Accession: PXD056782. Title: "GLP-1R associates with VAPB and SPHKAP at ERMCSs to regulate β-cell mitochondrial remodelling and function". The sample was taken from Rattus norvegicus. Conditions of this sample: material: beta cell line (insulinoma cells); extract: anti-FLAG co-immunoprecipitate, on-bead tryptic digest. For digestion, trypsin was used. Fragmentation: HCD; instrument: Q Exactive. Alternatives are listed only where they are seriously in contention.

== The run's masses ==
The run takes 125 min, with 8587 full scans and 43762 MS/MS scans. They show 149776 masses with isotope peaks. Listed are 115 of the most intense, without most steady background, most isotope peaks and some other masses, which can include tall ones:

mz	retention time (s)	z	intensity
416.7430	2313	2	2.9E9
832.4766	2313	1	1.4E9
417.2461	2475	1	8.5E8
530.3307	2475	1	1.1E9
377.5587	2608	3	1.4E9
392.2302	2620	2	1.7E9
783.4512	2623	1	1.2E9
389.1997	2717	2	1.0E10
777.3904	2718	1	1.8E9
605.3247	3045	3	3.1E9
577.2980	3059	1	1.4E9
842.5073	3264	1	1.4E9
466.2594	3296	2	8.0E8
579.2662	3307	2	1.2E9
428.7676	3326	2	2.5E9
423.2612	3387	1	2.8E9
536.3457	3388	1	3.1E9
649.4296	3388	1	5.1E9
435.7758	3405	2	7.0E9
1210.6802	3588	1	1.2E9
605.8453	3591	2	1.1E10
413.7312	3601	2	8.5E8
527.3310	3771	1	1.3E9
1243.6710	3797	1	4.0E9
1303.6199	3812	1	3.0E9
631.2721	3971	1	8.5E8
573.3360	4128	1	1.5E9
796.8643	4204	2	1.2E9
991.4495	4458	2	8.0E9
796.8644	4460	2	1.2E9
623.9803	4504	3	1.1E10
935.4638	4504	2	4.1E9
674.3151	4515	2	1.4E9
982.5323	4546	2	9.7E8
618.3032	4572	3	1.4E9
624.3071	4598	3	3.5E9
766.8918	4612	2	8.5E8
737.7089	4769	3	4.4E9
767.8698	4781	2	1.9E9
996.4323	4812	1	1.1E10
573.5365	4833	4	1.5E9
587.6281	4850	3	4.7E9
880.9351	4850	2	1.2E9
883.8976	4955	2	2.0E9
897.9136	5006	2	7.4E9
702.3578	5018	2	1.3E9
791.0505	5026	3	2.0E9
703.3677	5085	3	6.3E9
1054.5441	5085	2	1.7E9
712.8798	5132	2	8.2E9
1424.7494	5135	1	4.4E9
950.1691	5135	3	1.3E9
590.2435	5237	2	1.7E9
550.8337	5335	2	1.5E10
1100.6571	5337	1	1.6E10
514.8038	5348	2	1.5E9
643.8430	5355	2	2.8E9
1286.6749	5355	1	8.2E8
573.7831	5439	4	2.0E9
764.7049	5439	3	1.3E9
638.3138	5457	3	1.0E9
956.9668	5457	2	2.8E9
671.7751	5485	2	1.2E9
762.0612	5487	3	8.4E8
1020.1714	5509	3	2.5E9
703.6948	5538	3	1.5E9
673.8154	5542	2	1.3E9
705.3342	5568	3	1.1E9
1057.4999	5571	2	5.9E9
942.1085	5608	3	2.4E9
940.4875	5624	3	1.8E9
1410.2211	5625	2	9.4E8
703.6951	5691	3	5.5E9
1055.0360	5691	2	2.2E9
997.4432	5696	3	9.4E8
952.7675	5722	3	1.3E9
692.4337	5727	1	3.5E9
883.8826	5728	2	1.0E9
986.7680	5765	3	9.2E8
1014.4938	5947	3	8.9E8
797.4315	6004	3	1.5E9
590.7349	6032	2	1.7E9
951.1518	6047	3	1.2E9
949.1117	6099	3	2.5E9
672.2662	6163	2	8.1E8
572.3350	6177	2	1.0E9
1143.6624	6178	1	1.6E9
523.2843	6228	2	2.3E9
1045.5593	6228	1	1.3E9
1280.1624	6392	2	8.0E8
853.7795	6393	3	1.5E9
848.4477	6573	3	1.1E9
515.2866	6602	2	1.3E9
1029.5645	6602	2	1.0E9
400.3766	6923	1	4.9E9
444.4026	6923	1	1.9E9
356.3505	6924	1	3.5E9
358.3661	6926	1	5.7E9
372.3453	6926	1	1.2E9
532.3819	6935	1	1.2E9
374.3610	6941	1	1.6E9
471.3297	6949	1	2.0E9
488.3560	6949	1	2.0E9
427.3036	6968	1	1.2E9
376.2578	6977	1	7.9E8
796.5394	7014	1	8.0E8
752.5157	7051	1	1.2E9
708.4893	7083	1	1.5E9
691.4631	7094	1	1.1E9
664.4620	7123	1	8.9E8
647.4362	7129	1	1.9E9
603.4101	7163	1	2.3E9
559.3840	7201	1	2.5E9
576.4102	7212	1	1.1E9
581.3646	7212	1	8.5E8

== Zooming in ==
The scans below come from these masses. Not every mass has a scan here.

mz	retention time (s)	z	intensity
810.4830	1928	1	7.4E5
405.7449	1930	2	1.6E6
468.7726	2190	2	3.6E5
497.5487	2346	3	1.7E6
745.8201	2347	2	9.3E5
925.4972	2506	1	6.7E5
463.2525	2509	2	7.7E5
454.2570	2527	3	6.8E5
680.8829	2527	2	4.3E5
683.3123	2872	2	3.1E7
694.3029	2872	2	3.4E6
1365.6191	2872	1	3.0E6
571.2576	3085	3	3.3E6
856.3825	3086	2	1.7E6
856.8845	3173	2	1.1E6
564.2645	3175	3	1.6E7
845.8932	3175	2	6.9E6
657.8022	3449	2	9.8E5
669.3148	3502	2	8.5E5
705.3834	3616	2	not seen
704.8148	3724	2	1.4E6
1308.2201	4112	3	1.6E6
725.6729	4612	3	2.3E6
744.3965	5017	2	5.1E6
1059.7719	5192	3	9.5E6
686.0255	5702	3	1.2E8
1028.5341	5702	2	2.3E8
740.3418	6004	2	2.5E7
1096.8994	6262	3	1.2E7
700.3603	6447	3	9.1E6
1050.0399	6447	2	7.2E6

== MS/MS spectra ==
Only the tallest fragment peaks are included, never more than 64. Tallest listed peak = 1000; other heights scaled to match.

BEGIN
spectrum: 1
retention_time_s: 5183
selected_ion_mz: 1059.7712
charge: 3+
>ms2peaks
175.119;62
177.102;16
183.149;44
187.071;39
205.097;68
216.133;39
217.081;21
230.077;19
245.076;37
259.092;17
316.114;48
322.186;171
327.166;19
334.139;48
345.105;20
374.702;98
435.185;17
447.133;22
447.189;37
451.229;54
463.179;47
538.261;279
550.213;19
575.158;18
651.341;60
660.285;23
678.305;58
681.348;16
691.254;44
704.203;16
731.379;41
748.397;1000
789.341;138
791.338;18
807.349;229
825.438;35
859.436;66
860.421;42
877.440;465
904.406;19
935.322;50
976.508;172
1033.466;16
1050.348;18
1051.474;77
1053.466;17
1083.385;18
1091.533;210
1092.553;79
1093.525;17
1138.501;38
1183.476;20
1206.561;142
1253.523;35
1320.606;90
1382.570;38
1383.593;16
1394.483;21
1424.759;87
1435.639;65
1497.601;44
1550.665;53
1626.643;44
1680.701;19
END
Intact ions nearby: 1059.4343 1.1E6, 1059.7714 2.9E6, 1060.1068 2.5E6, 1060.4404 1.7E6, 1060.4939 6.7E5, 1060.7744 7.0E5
Rank 1: FGEESKEPFSDEDEDDNDDVEPISEFR selected as M+1 (confident, 99%)
Interpreted peaks:
748.397: y6
877.440: y7
538.261: y4
807.349: b7
1091.533: y9
976.508: y8
322.186: y2
1206.561: y10
789.341: b7-H2O
374.702: y6++
1320.606: y11
1051.474: b9
205.097: b2
859.436: y7-H2O
1435.639: y12
175.119: y1
651.341: y5
678.305: b6
451.229: y3
1550.665: y13
316.114: internal-GEE
334.139: b3
463.179: b4
1497.601: b13
1626.643: b14
691.254: internal-PFSDED
860.421: y7-NH3
187.071: internal-GE
216.133: internal-SK
1138.501: b10
1382.570: b12
245.076: internal-DE
447.189: internal-PFSD
1253.523: b11
447.133: internal-SDED
217.081: internal-ES
345.105: internal-DDN
904.406: b8
230.077: internal-DN
550.213: b5
435.185: a4
259.092: internal-EE
1033.466: b9-H2O
177.102: a2

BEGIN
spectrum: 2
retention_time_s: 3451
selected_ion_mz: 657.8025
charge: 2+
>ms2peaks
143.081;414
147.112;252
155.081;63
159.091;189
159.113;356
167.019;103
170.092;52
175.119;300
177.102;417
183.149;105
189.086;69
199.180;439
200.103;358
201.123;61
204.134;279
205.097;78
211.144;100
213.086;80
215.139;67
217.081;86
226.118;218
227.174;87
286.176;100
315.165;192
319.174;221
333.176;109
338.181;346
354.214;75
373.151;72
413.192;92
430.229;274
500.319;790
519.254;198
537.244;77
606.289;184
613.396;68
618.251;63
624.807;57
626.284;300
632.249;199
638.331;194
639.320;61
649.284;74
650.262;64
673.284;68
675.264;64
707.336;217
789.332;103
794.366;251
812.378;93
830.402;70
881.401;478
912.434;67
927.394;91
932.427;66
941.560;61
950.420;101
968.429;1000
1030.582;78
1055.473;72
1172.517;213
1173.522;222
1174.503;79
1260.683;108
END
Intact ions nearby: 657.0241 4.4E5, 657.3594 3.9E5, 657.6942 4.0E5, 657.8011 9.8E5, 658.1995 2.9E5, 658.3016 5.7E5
Rank 1: AAGFSSSTSWEGK (confident, 99%)
Interpreted peaks:
968.429: y9
881.401: y8
143.081: b2
200.103: b3
204.134: y2
147.112: y1
794.366: y7
1173.522: y11 13C
707.336: y6
1172.517: y11
519.254: y4
315.165: y3-H2O
159.091: W immonium
606.289: y5
333.176: y3
950.420: y9-H2O
649.284: precursor-NH3++
373.151: internal-WEG

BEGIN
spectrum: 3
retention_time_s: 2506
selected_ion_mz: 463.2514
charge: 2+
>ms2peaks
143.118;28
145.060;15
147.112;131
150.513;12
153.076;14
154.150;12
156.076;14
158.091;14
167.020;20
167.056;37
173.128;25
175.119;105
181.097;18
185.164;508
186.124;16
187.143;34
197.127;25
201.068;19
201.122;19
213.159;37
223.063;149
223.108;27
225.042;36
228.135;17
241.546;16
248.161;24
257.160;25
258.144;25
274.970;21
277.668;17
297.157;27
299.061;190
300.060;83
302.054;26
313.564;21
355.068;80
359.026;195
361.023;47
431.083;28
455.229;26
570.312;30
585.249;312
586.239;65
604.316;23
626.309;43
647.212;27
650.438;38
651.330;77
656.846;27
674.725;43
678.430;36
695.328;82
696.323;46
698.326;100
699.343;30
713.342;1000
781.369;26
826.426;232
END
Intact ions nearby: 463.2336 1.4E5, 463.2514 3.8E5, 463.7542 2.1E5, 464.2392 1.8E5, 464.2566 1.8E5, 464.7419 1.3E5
Rank 1: VISSIEQK + a sodium ion in place of a proton (+21.982 Da) (site open) (probable, 90%)
Interpreted peaks:
713.342: y6
185.164: a2
826.426: y7
147.112: y1
695.328: y6-H2O
651.330: b6
626.309: y5
213.159: b2
258.144: y2-NH3
257.160: y2-H2O
173.128: internal-IS-CO
201.122: internal-IS

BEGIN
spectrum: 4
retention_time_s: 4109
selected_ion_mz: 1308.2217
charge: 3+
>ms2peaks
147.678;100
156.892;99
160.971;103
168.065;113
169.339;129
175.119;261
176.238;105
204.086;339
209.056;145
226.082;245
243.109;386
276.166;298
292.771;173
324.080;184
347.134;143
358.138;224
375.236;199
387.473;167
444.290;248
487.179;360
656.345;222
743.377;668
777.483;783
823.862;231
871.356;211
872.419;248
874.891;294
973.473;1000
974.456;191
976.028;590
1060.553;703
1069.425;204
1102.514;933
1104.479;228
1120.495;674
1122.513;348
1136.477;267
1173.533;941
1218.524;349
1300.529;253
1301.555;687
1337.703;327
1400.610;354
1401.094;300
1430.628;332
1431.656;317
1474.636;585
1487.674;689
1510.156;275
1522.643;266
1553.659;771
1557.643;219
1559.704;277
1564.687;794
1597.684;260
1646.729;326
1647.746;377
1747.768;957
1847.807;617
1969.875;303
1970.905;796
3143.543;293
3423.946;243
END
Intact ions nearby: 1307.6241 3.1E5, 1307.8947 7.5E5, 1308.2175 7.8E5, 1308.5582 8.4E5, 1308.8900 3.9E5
Rank 1: NQDENQSSAFSYDETETQ(deam)VTSEEQAETESGSHVTR selected as M+1 (probable, 85%) / other (unlikely, 15%)
Interpreted peaks:
973.473: y9
1747.768: y16
1173.533: y11
1102.514: y10
1553.659: y28++
743.377: y7
1474.636: y26++
243.109: b2
1647.746: y15 13C
487.179: b4
1218.524: y22++
1430.628: y13
1646.729: y15
1401.094: y25++
276.166: y2
1559.704: y14
1510.156: y27++
175.119: y1
872.419: y8
226.082: b2-NH3
823.862: y15++
358.138: b3
656.345: y6
375.236: y3

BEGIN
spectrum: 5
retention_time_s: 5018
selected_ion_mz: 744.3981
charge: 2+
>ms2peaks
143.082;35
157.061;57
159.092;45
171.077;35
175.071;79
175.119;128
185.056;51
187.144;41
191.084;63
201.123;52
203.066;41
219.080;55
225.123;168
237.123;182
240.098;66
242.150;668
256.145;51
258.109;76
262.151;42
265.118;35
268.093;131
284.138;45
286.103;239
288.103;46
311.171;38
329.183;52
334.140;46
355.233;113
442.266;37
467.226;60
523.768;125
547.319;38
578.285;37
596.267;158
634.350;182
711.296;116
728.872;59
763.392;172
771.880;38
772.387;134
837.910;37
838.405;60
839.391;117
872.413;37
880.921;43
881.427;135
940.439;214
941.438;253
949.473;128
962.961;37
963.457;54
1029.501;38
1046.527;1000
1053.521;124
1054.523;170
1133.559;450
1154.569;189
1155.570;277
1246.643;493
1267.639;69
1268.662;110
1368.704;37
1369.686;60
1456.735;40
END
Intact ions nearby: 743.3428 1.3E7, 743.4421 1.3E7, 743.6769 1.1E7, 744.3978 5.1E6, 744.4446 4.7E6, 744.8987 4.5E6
Rank 1: LQLSPWESSVVSR (confident, 99%)
Interpreted peaks:
1046.527: y9
242.150: b2
1246.643: y11
1133.559: y10
634.350: y6
763.392: y7
225.123: b2-NH3
949.473: y8
175.119: y1
523.768: y9++
355.233: b3
175.071: internal-SS
157.061: internal-SS-H2O
329.183: internal-QLS
201.123: internal-LS
256.145: internal-PW-CO
284.138: internal-PW
159.092: W immonium
262.151: y2
547.319: y5
311.171: internal-QLS-H2O
1029.501: y9-NH3
442.266: b4

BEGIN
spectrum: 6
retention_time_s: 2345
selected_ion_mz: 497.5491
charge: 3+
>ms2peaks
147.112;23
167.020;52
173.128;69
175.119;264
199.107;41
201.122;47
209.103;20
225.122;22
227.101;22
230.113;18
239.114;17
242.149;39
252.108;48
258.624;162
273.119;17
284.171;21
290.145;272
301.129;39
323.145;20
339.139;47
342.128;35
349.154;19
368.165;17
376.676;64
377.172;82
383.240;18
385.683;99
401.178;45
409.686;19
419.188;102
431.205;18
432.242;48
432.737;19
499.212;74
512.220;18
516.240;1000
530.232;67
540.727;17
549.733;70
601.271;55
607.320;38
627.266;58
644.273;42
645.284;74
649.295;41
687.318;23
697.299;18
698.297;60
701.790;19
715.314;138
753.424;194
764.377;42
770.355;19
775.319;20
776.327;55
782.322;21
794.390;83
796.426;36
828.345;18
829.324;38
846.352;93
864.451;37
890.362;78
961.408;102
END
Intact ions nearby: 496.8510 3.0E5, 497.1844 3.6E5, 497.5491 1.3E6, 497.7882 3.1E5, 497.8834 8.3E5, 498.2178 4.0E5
Rank 1: AGTYHANMEPEDR (confident, 99%)
Interpreted peaks:
516.240: y4
290.145: y2
175.119: y1
258.624: y4++
715.314: b7
419.188: y3
961.408: y8
846.352: b8
890.362: y7
645.284: y5
499.212: y4-NH3
549.733: y9++
530.232: b5
627.266: y5-H2O
776.327: y6
601.271: b6
401.178: y3-H2O
199.107: internal-EP-CO
301.129: internal-YH
829.324: b8-NH3
342.128: internal-PED
687.318: a7
227.101: internal-EP
323.145: y5++
209.103: internal-HA
349.154: b7-H2O++
701.790: y12-NH3++
512.220: b5-H2O
230.113: b3
697.299: b7-H2O
828.345: b8-H2O
273.119: y2-NH3
540.727: y9-H2O++

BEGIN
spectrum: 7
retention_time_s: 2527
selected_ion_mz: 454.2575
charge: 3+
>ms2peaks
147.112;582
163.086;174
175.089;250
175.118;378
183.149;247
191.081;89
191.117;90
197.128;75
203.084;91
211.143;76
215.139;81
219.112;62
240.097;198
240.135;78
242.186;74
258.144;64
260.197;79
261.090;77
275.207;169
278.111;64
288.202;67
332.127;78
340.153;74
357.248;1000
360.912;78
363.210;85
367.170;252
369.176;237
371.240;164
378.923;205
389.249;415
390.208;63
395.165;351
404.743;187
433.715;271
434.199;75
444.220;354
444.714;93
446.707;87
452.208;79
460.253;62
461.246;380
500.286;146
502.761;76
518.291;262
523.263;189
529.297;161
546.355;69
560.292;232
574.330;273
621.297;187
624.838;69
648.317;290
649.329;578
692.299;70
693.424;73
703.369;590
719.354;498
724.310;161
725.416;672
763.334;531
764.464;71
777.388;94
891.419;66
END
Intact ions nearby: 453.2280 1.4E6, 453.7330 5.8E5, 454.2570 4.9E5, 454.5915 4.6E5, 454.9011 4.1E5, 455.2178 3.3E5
Rank 1: LKAEGHPVGDPLK (confident, 99%)
Interpreted peaks:
357.248: y3
725.416: y7
147.112: y1
395.165: internal-AEGH
369.176: internal-PVGD
560.292: y11++
529.297: y5
363.210: y7++
260.197: y2
502.761: b10++
242.186: b2
460.253: y9++

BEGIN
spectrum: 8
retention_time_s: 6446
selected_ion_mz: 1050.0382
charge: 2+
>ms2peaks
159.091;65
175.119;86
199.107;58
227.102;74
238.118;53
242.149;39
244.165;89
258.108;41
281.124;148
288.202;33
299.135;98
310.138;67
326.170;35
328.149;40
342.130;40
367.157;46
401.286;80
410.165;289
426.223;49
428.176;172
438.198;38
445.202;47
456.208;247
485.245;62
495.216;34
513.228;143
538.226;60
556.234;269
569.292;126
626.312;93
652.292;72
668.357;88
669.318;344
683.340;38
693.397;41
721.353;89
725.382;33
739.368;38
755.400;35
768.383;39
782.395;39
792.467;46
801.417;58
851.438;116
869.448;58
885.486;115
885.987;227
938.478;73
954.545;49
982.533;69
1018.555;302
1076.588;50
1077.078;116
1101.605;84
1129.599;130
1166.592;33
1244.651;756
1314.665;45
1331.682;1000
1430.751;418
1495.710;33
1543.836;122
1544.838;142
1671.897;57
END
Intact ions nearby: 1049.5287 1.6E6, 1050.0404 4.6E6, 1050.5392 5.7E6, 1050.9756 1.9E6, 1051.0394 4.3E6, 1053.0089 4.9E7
Rank 1: (carb)-GPTEQLVSPEPEVYEILR (probable, 85%) / other (unlikely, 15%)
Interpreted peaks:
1331.682: y11
1244.651: y10
1430.751: y12
669.318: b6
1018.555: y8
410.165: b4-H2O
556.234: b5
456.208: internal-PTEQ
428.176: b4
281.124: b3-H2O
1544.838: y13 13C
1129.599: y9-H2O
569.292: internal-PTEQL
1543.836: y13
299.135: b3
668.357: internal-PTEQLV
175.119: y1
401.286: y3
227.102: internal-PE
652.292: b6-NH3
310.138: internal-PTE-H2O
538.226: b5-H2O
199.107: internal-PT
1671.897: y14
792.467: y6
1314.665: y11-NH3
258.108: internal-EQ
693.397: y5
328.149: internal-PTE
242.149: internal-QL
768.383: b7
326.170: internal-PEV
288.202: y2

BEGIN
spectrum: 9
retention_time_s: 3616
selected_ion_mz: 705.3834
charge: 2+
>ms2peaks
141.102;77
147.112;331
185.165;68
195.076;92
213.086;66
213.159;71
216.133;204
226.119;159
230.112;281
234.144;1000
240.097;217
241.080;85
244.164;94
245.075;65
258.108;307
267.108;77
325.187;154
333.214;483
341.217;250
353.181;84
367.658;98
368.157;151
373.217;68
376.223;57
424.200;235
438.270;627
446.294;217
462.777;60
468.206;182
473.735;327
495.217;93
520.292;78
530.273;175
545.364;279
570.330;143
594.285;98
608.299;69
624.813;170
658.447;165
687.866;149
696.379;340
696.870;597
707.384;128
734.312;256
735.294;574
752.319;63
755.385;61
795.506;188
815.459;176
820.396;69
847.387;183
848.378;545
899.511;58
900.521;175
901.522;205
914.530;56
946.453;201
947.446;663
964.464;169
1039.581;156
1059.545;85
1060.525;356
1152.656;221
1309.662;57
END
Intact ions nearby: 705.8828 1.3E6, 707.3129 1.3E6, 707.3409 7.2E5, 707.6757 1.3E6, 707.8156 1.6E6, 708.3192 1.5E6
Rank 1: QELDEHIVIVSK (confident, 99%)
Interpreted peaks:
234.144: y2
947.446: b8-NH3
696.870: precursor-NH3++
735.294: b6-NH3
848.378: b7-NH3
333.214: y3
1060.525: b9-NH3
696.379: precursor-H2O++
147.112: y1
473.735: b8-H2O++
258.108: b2
230.112: a2
545.364: y5
734.312: b6-H2O
424.200: b7-H2O++
1152.656: y10
446.294: y4
240.097: b2-H2O
216.133: y2-H2O
946.453: b8-H2O
795.506: y7
847.387: b7-H2O
468.206: b4-H2O
530.273: b9-H2O++
964.464: b8
658.447: y6
1039.581: y9
367.658: b6-H2O++
495.217: internal-LDEH
241.080: b2-NH3
1059.545: b9-H2O
353.181: b3-H2O
520.292: y9++
267.108: internal-EH
213.159: internal-IV
185.165: internal-IV-CO
245.075: internal-DE
752.319: b6
462.777: y8++

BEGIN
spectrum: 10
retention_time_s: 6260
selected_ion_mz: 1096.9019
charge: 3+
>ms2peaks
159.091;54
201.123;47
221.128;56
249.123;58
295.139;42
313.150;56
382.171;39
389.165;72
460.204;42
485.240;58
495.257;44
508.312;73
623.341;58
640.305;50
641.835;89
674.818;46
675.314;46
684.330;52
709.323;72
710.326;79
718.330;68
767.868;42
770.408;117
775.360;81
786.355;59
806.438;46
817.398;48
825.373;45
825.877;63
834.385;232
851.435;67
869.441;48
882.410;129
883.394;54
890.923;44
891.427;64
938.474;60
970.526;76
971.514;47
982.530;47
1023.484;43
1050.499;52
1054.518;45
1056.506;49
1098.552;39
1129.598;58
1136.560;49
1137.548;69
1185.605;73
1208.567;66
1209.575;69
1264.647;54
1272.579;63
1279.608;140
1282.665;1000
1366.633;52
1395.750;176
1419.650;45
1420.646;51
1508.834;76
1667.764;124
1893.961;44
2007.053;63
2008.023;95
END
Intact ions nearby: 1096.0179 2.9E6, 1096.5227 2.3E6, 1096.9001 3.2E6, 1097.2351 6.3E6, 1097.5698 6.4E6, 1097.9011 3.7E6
Rank 1: FTFSENRPASAASSVDILLPSQSIFDTFIK (confident, 99%)
Interpreted peaks:
1282.665: y11
834.385: b16++
1395.750: y12
1279.608: b12
882.410: b7
1667.764: b16
770.408: y6
641.835: y11++
970.526: y8
1508.834: y13
508.312: y4
1185.605: y10
389.165: internal-SSVD
1209.575: b11 13C
718.330: b14-H2O++
1208.567: b11
891.427: b17++ 13C
825.877: b16-NH3++
938.474: b18-H2O++
249.123: b2
623.341: y5
313.150: internal-PSQ
221.128: a2
1264.647: y11-H2O
1366.633: b13
1050.499: b9
640.305: b12++
201.123: internal-SI
675.314: b13-NH3++
674.818: b13-H2O++
825.373: b16-H2O++
890.923: b17++
767.868: b15-H2O++
295.139: internal-PSQ-H2O

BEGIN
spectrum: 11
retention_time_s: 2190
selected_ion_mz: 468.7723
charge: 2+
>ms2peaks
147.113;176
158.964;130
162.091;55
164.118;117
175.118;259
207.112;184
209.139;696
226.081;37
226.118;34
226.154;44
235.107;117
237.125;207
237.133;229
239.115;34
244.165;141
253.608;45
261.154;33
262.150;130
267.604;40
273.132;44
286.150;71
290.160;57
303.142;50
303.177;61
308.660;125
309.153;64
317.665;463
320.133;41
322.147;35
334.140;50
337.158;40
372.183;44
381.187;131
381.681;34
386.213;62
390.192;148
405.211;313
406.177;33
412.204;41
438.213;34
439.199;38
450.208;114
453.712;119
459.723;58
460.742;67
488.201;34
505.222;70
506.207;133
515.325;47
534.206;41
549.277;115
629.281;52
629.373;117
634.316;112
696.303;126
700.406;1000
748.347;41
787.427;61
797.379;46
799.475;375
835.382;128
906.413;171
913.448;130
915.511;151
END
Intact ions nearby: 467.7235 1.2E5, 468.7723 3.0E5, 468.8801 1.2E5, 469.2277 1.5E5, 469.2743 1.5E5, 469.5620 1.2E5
Rank 1: HVANIVQR (confident, 99%)
Interpreted peaks:
700.406: y6
209.139: a2
799.475: y7
175.118: y1
237.133: b2
629.373: y5
286.150: y2-NH3
303.177: y2
290.160: b3-H2O
515.325: y4

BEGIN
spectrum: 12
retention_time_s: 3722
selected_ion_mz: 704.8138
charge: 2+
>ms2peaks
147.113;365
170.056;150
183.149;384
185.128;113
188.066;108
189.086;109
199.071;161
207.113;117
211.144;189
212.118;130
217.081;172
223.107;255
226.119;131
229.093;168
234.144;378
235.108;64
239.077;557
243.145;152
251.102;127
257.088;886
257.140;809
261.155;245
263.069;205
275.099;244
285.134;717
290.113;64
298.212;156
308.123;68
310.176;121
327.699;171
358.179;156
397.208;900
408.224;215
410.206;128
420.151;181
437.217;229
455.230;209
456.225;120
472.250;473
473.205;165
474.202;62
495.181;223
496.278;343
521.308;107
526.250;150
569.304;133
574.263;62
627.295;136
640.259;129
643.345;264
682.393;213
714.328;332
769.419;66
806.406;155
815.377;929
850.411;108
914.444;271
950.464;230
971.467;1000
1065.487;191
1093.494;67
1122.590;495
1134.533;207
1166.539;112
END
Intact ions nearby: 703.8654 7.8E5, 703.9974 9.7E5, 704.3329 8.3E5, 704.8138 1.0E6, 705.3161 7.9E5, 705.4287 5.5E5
Rank 1: (carb)-GSSYGVTSTESYK (probable, 85%) / other (unlikely, 15%)
Interpreted peaks:
971.467: y9
815.377: y7
397.208: y3
257.088: b3-H2O
147.113: y1
714.328: y6
914.444: y8
275.099: b3
495.181: b5
1134.533: y10
420.151: b4-H2O
170.056: b2-H2O
526.250: y4
627.295: y5
310.176: y2
188.066: b2
308.123: internal-SYG
290.113: internal-SYG-H2O

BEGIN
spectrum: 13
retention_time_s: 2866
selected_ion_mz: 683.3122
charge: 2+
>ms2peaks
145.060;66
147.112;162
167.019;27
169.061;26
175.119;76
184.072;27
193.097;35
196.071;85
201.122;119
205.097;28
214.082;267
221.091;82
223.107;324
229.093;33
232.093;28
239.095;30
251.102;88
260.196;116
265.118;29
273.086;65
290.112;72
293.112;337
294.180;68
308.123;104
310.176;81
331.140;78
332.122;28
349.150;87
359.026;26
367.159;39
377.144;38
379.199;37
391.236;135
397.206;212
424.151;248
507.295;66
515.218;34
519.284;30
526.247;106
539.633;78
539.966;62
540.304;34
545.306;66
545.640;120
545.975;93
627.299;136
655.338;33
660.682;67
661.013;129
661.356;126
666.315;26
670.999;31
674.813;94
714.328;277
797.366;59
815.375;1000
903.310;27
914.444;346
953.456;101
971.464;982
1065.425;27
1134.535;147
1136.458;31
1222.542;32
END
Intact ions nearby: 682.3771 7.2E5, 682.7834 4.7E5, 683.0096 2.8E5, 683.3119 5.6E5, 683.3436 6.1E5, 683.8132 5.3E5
Relative to scan 12, this peptide measures about 43.00 Da lighter. Recurring here: that scan's y3, y4, y5, y6, y7, y8, y9 and y10. Moved by the same mass: scan 12's b2 to 145.060, b3 to 232.093.
Rank 1: GSSYGVTSTESYK (confident, 99%)
Interpreted peaks:
815.375: y7
971.464: y9
914.444: y8
223.107: internal-SY-CO
714.328: y6
214.082: b3-H2O
397.206: y3
147.112: y1
1134.535: y10
627.299: y5
201.122: internal-VT
526.247: y4
308.123: internal-SYG
953.456: y9-H2O
251.102: internal-SY
349.150: y6-NH3++
221.091: internal-YG
310.176: y2
290.112: internal-SYG-H2O
145.060: b2
797.366: y7-H2O
377.144: b4-H2O
379.199: y3-H2O
193.097: internal-YG-CO
232.093: b3

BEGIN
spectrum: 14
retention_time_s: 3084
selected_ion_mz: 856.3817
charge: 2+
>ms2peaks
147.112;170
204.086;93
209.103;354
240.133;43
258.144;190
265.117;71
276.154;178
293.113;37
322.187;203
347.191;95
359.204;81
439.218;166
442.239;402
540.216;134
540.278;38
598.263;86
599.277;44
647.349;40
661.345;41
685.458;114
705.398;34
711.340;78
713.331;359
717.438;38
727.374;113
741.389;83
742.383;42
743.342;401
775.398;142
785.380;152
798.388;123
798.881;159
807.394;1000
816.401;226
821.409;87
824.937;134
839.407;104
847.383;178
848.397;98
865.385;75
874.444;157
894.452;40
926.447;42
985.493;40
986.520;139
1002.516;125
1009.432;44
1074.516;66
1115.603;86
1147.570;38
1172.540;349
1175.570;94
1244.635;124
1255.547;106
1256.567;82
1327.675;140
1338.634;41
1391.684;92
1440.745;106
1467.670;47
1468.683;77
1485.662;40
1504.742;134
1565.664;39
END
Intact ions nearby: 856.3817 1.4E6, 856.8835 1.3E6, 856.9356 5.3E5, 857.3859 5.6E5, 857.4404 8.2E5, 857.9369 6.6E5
Rank 1: TTRT(ph)PEVSGYTYEK (probable, 95%)
Interpreted peaks:
807.394: precursor-H3PO4++
442.239: b4-H3PO4
1172.540: y10
258.144: y2-H2O
276.154: y2
847.383: y7
147.112: y1
439.218: y3
540.216: b4
1255.547: b11-H2O
1175.570: b11-H3PO4
359.204: b3
1468.683: b13-H3PO4 13C
865.385: b7
1074.516: b10-H3PO4
1467.670: b13-H3PO4
1009.432: b9
1338.634: b12-H3PO4
1565.664: b13

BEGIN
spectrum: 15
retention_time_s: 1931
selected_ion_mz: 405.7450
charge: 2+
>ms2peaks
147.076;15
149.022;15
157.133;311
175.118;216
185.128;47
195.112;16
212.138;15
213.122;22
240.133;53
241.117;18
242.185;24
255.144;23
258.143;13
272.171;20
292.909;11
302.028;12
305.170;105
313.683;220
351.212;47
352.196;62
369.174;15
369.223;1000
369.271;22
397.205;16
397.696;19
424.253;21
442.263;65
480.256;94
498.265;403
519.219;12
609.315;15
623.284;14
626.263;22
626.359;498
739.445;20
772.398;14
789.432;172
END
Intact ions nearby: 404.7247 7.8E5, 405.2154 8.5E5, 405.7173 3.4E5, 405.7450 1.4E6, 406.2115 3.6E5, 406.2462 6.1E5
Rank 1: ALKEPPR (confident, 99%)
Interpreted peaks:
369.223: y3
626.359: y5
498.265: y4
157.133: a2
313.683: y5++
175.118: y1
305.170: y5-NH3++
480.256: y4-H2O
442.263: b4
352.196: y3-NH3
240.133: internal-KE-H2O
351.212: y3-H2O
185.128: b2
242.185: internal-LK
255.144: y2-NH3
213.122: b4-NH3++
424.253: b4-H2O
739.445: y6
272.171: y2
195.112: internal-PP
258.143: internal-KE

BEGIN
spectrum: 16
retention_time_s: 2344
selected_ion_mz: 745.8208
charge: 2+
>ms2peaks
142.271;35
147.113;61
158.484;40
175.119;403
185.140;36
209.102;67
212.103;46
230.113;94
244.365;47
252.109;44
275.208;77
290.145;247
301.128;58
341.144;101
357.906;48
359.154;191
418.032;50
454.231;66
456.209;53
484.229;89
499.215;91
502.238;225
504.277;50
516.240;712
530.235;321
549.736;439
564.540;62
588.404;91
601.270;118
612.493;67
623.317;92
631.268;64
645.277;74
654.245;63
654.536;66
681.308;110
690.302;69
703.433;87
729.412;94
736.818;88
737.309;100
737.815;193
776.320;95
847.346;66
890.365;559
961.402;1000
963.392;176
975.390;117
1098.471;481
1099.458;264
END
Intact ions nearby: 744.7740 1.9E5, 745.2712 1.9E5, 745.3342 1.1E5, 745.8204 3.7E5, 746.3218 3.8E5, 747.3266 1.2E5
The same neutral mass as scan 6, in a different charge state and at about the same time. Recurring here: scan 6's y1, y2, y4, y5, y6, y7, y8 and y9++.
Rank 1: AGTYHANMEPEDR (confident, 99%)
Interpreted peaks:
961.402: y8
516.240: y4
890.365: y7
1098.471: y9
549.736: y9++
175.119: y1
530.235: b5
290.145: y2
502.238: a5
601.270: b6
975.390: b9
737.309: precursor-NH3++
776.320: y6
230.113: b3
499.215: y4-NH3
736.818: precursor-H2O++
645.277: y5
209.102: internal-HA
631.268: y10++
301.128: internal-YH
212.103: b3-H2O

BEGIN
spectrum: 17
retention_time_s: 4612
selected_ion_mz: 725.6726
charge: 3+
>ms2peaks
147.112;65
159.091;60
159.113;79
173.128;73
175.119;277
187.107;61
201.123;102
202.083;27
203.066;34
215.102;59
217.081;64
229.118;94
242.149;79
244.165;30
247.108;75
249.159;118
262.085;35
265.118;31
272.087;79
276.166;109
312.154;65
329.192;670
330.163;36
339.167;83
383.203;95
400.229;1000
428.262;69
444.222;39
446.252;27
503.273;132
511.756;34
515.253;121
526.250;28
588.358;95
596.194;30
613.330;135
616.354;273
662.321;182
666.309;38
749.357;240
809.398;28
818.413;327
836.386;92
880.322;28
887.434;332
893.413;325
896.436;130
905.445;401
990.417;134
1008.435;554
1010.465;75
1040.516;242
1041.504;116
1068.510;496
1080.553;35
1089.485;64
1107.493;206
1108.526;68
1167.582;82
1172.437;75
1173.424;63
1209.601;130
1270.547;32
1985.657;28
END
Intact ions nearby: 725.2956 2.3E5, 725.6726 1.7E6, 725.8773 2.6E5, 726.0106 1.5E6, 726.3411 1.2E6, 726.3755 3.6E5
Rank 1: RAAFGISDSYVDGSSFDPQR (confident, 99%)
Interpreted peaks:
400.229: y3
1008.435: y9
1068.510: b10
905.445: b9
887.434: b9-H2O
818.413: b8
893.413: y8
175.119: y1
616.354: b6
1040.516: a10
749.357: y6
1107.493: y10
662.321: y5
990.417: y9-H2O
503.273: b5
515.253: y4
201.123: internal-IS
588.358: a6
383.203: y3-NH3
836.386: y7
1167.582: b11
173.128: internal-IS-CO
1089.485: y10-H2O
187.107: internal-VD-CO
215.102: internal-VD
444.222: b9-H2O++
203.066: internal-SD
1270.547: y11
526.250: b10-NH3++
446.252: b4

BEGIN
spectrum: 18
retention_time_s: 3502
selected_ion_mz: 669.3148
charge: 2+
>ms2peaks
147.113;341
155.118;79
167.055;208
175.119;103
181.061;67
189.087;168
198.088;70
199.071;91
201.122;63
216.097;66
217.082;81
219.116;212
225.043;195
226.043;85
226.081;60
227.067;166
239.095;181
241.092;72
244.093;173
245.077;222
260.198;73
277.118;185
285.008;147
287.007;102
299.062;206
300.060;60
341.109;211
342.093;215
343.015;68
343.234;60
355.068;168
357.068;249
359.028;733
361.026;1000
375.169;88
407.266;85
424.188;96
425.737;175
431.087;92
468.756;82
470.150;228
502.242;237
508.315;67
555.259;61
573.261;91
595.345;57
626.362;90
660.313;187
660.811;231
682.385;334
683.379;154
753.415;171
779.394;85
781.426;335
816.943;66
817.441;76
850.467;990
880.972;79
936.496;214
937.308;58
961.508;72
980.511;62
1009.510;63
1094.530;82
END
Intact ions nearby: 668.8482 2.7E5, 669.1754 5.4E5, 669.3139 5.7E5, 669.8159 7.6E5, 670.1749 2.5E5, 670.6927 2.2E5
Rank 1: QDDEPASSTFIK (confident, 99%)
Interpreted peaks:
850.467: y8
147.113: y1
682.385: y6
660.811: precursor-H2O++ 13C
470.150: b4-H2O
342.093: b3-NH3
341.109: b3-H2O
660.313: precursor-H2O++
425.737: y8++
244.093: b2
753.415: y7
227.067: b2-NH3
407.266: y3
1094.530: y10
260.198: y2
961.508: y9-H2O
508.315: y4
216.097: a2
226.081: b2-H2O
595.345: y5

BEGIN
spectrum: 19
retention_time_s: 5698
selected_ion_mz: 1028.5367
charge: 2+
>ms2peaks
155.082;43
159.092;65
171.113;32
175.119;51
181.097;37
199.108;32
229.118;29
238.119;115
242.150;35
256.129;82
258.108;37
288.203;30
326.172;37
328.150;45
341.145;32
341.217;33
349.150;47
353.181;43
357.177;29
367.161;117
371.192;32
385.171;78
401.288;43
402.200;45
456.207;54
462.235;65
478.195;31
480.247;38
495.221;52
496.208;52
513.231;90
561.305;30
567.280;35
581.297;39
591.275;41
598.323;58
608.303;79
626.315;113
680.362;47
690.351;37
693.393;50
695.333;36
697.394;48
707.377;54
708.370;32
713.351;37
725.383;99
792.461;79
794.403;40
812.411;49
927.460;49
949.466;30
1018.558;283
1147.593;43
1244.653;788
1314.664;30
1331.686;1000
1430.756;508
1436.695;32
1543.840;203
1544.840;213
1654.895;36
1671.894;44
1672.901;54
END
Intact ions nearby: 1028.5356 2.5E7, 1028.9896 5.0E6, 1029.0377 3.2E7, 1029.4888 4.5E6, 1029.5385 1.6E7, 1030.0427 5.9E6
Relative to scan 8, the neutral mass is about 43.00 Da lighter. Shared peaks include scan 8's y5, y6, y8, y10, y11, y12, y13 and y14. Moved by the same mass: that scan's b3 to 256.129, b4 to 385.171, b5 to 513.231, b6 to 626.315, b7 to 725.383.
Rank 1: GPTEQLVSPEPEVYEILR (confident, 99%)
Interpreted peaks:
1331.686: y11
1244.653: y10
1430.756: y12
1018.558: y8
1544.840: y13 13C
1543.840: y13
367.161: b4-H2O
238.119: b3-H2O
626.315: b6
725.383: b7
513.231: b5
256.129: b3
608.303: b6-H2O
792.461: y6
385.171: b4
598.323: a6
707.377: b7-H2O
456.207: internal-PTEQ
1672.901: y14 13C
495.221: b5-H2O
496.208: b5-NH3
175.119: y1
693.393: y5
812.411: b8
328.150: internal-PTE
1671.894: y14
1147.593: y9
353.181: internal-EQL-H2O
155.082: b2
401.288: y3
794.403: b8-H2O
181.097: internal-PT-H2O
326.172: internal-PEV
258.108: internal-EQ
242.150: internal-QL
341.217: internal-QLV
199.108: internal-PT
171.113: internal-PT-CO
371.192: internal-EQL
1314.664: y11-NH3
288.203: y2
229.118: internal-EV
357.177: a4

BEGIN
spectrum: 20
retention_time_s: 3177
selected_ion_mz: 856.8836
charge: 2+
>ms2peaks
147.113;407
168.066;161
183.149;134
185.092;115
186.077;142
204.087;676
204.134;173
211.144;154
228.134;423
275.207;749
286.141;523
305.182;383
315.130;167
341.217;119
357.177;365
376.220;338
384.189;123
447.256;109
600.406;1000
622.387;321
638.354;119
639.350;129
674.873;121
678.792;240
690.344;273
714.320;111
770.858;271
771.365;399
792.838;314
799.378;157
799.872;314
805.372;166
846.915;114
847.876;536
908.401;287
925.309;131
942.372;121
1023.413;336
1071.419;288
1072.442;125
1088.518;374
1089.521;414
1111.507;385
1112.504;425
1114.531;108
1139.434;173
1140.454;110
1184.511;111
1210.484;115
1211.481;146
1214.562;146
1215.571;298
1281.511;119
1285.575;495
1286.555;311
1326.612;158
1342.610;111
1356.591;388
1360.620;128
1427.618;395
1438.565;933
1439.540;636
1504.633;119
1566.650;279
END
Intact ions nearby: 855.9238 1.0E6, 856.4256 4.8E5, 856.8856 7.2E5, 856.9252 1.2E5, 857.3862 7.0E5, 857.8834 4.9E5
Rank 1: GDIAATLEDDNEGDKK, carrying a sodium ion in place of a proton (+21.982 Da) at an undetermined site (probable, 90%)
Interpreted peaks:
1438.565: b14
275.207: y2
847.876: precursor-H2O++
286.141: b3
1285.575: y11
147.113: y1
771.365: y14++ 13C
1427.618: y13
1356.591: y12
357.177: b4
1023.413: b10
1071.419: y9
908.401: b9
1566.650: b15
690.344: y6
770.858: y14++
678.792: y12++
805.372: y7
942.372: y8
714.320: y13++
1184.511: y10
447.256: y4

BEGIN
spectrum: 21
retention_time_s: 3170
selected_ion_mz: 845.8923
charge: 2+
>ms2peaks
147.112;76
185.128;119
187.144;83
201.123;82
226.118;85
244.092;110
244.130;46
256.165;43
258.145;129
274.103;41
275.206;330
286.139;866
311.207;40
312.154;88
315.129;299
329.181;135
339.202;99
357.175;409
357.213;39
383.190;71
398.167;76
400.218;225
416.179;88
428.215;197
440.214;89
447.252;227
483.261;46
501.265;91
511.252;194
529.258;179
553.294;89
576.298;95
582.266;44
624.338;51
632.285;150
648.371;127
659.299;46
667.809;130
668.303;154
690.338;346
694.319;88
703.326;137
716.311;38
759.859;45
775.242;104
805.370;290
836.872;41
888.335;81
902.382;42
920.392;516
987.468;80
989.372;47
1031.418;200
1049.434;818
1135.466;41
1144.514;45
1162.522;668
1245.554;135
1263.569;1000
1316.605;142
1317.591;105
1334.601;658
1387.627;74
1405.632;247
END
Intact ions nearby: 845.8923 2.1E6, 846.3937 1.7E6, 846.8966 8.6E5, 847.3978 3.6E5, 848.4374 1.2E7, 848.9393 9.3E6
Relative to scan 20, the neutral mass is about 21.98 Da lighter. Recurring here: that scan's b3, b4, y1, y2, y4, y6 and y7. Shifted by that mass: that scan's y8 to 920.392, y9 to 1049.434, y10 to 1162.522, y11 to 1263.569, y12 to 1334.601.
Rank 1: GDIAATLEDDNEGDKK (confident, 99%)
Interpreted peaks:
1263.569: y11
286.139: b3
1049.434: y9
1162.522: y10
1334.601: y12
920.392: y8
357.175: b4
690.338: y6
275.206: y2
805.370: y7
1405.632: y13
447.252: y4
400.218: a5
1031.418: y9-H2O
428.215: b5
511.252: b6-H2O
529.258: b6
632.285: y11++
1316.605: y12-H2O
703.326: y13++
1245.554: y11-H2O
329.181: a4
667.809: y12++
258.145: a3
185.128: internal-IA
244.092: internal-NE
1317.591: y12-NH3
576.298: y5
501.265: a6
694.319: y13-H2O++
147.112: y1
1387.627: y13-H2O
624.338: b7-H2O
244.130: internal-DK
659.299: y12-NH3++
1144.514: y10-H2O
759.859: y14++
256.165: internal-IAA
902.382: y8-H2O
836.872: precursor-H2O++
357.213: internal-IAAT

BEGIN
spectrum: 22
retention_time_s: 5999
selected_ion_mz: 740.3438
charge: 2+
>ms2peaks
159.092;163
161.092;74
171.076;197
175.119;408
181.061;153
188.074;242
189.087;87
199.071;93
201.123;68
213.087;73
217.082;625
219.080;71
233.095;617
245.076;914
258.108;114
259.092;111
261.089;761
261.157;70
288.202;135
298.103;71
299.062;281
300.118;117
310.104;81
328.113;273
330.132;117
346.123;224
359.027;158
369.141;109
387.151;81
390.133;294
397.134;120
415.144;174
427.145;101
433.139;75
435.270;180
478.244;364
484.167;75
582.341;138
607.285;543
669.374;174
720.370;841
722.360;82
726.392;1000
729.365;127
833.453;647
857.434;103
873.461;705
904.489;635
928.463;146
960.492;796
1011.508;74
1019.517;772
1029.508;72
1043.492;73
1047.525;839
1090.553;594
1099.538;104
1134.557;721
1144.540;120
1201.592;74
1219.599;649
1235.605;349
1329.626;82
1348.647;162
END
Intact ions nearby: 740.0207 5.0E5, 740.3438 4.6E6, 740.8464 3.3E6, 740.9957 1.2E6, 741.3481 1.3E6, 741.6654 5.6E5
Rank 1: MEEADALIESLCR (confident, 99%)
Interpreted peaks:
720.370: y6
1019.517: y9
261.089: b2
1219.599: y11
833.453: y7
904.489: y8
233.095: a2
1090.553: y10
607.285: y5
175.119: y1
478.244: y4
390.133: b3
1348.647: y12
330.132: internal-EEA
258.108: internal-ADA
387.151: internal-EADA
1201.592: y11-H2O
Likely also present: DETSSSFGSFFLR (2+, m/z 740.34): b2 245.076, y2 288.202, b3 346.123, y3 435.270, y4 582.341, y5 669.374, y6 726.392, y7 873.461, y8 960.492, y9 1047.525, y10 1134.557, y11 1235.605

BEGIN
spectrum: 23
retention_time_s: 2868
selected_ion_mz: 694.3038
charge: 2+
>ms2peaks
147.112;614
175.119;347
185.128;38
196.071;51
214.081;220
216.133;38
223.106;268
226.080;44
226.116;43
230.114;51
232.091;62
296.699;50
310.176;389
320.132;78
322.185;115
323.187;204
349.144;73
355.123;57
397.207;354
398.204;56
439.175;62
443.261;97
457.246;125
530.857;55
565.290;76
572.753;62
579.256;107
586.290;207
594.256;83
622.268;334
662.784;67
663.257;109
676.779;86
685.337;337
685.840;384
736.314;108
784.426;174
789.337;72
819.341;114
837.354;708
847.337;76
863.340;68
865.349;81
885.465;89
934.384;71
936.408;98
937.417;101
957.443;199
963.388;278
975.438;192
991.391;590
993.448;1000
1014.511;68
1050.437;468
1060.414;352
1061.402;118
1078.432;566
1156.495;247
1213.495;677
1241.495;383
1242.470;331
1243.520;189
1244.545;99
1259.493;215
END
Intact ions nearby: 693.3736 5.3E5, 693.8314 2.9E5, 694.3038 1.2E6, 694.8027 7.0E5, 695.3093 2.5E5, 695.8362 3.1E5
Relative to scan 13, the neutral mass is about 21.98 Da heavier. The peaks in common include that scan's b3, y1, y2 and y3. Moved by the same mass: that scan's y6 to 736.314, y7 to 837.354, y9 to 993.448, y10 to 1156.495.
Rank 1: GSSYGVTSTESYK, carrying a sodium ion in place of a proton (+21.982 Da) at an undetermined site (probable, 90%)
Interpreted peaks:
993.448: y9
837.354: y7
1213.495: a12
147.112: y1
991.391: b10
1078.432: b11
1050.437: a11
310.176: y2
1241.495: b12
397.207: y3
1060.414: b11-H2O
622.268: y11++
1156.495: y10
214.081: b3-H2O
975.438: y9-H2O
819.341: y7-H2O
736.314: y6
232.091: b3

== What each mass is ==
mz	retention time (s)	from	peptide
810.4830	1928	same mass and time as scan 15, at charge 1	ALKEPPR
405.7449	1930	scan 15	ALKEPPR
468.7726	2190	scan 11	HVANIVQR
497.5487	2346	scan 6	AGTYHANMEPEDR
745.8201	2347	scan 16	AGTYHANMEPEDR
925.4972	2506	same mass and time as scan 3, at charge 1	VISSIEQK plus a sodium ion in place of a proton (+21.982 Da), site not determined
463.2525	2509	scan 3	VISSIEQK + a sodium ion in place of a proton (+21.982 Da) (site open)
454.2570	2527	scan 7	LKAEGHPVGDPLK
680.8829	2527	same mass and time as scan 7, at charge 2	LKAEGHPVGDPLK
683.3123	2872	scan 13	GSSYGVTSTESYK
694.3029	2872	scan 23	GSSYGVTSTESYK, carrying a sodium ion in place of a proton (+21.982 Da) at an undetermined site
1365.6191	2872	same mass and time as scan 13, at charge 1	GSSYGVTSTESYK
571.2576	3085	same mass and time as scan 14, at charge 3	TTRT(ph)PEVSGYTYEK
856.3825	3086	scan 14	TTRT(ph)PEVSGYTYEK
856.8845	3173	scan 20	GDIAATLEDDNEGDKK + a sodium ion in place of a proton (+21.982 Da) (site open)
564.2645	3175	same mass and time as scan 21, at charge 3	GDIAATLEDDNEGDKK
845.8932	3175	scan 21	GDIAATLEDDNEGDKK
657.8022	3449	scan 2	AAGFSSSTSWEGK
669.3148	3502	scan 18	QDDEPASSTFIK
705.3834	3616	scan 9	QELDEHIVIVSK
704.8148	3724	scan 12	(carb)-GSSYGVTSTESYK
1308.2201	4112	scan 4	NQDENQSSAFSYDETETQ(deam)VTSEEQAETESGSHVTR selected as M+1
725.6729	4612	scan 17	RAAFGISDSYVDGSSFDPQR
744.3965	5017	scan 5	LQLSPWESSVVSR
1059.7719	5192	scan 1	FGEESKEPFSDEDEDDNDDVEPISEFR selected as M+1
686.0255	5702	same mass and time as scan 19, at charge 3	GPTEQLVSPEPEVYEILR
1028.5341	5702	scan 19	GPTEQLVSPEPEVYEILR
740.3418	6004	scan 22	MEEADALIESLCR
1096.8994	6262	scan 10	FTFSENRPASAASSVDILLPSQSIFDTFIK
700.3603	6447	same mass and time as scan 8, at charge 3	(carb)-GPTEQLVSPEPEVYEILR
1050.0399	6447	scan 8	(carb)-GPTEQLVSPEPEVYEILR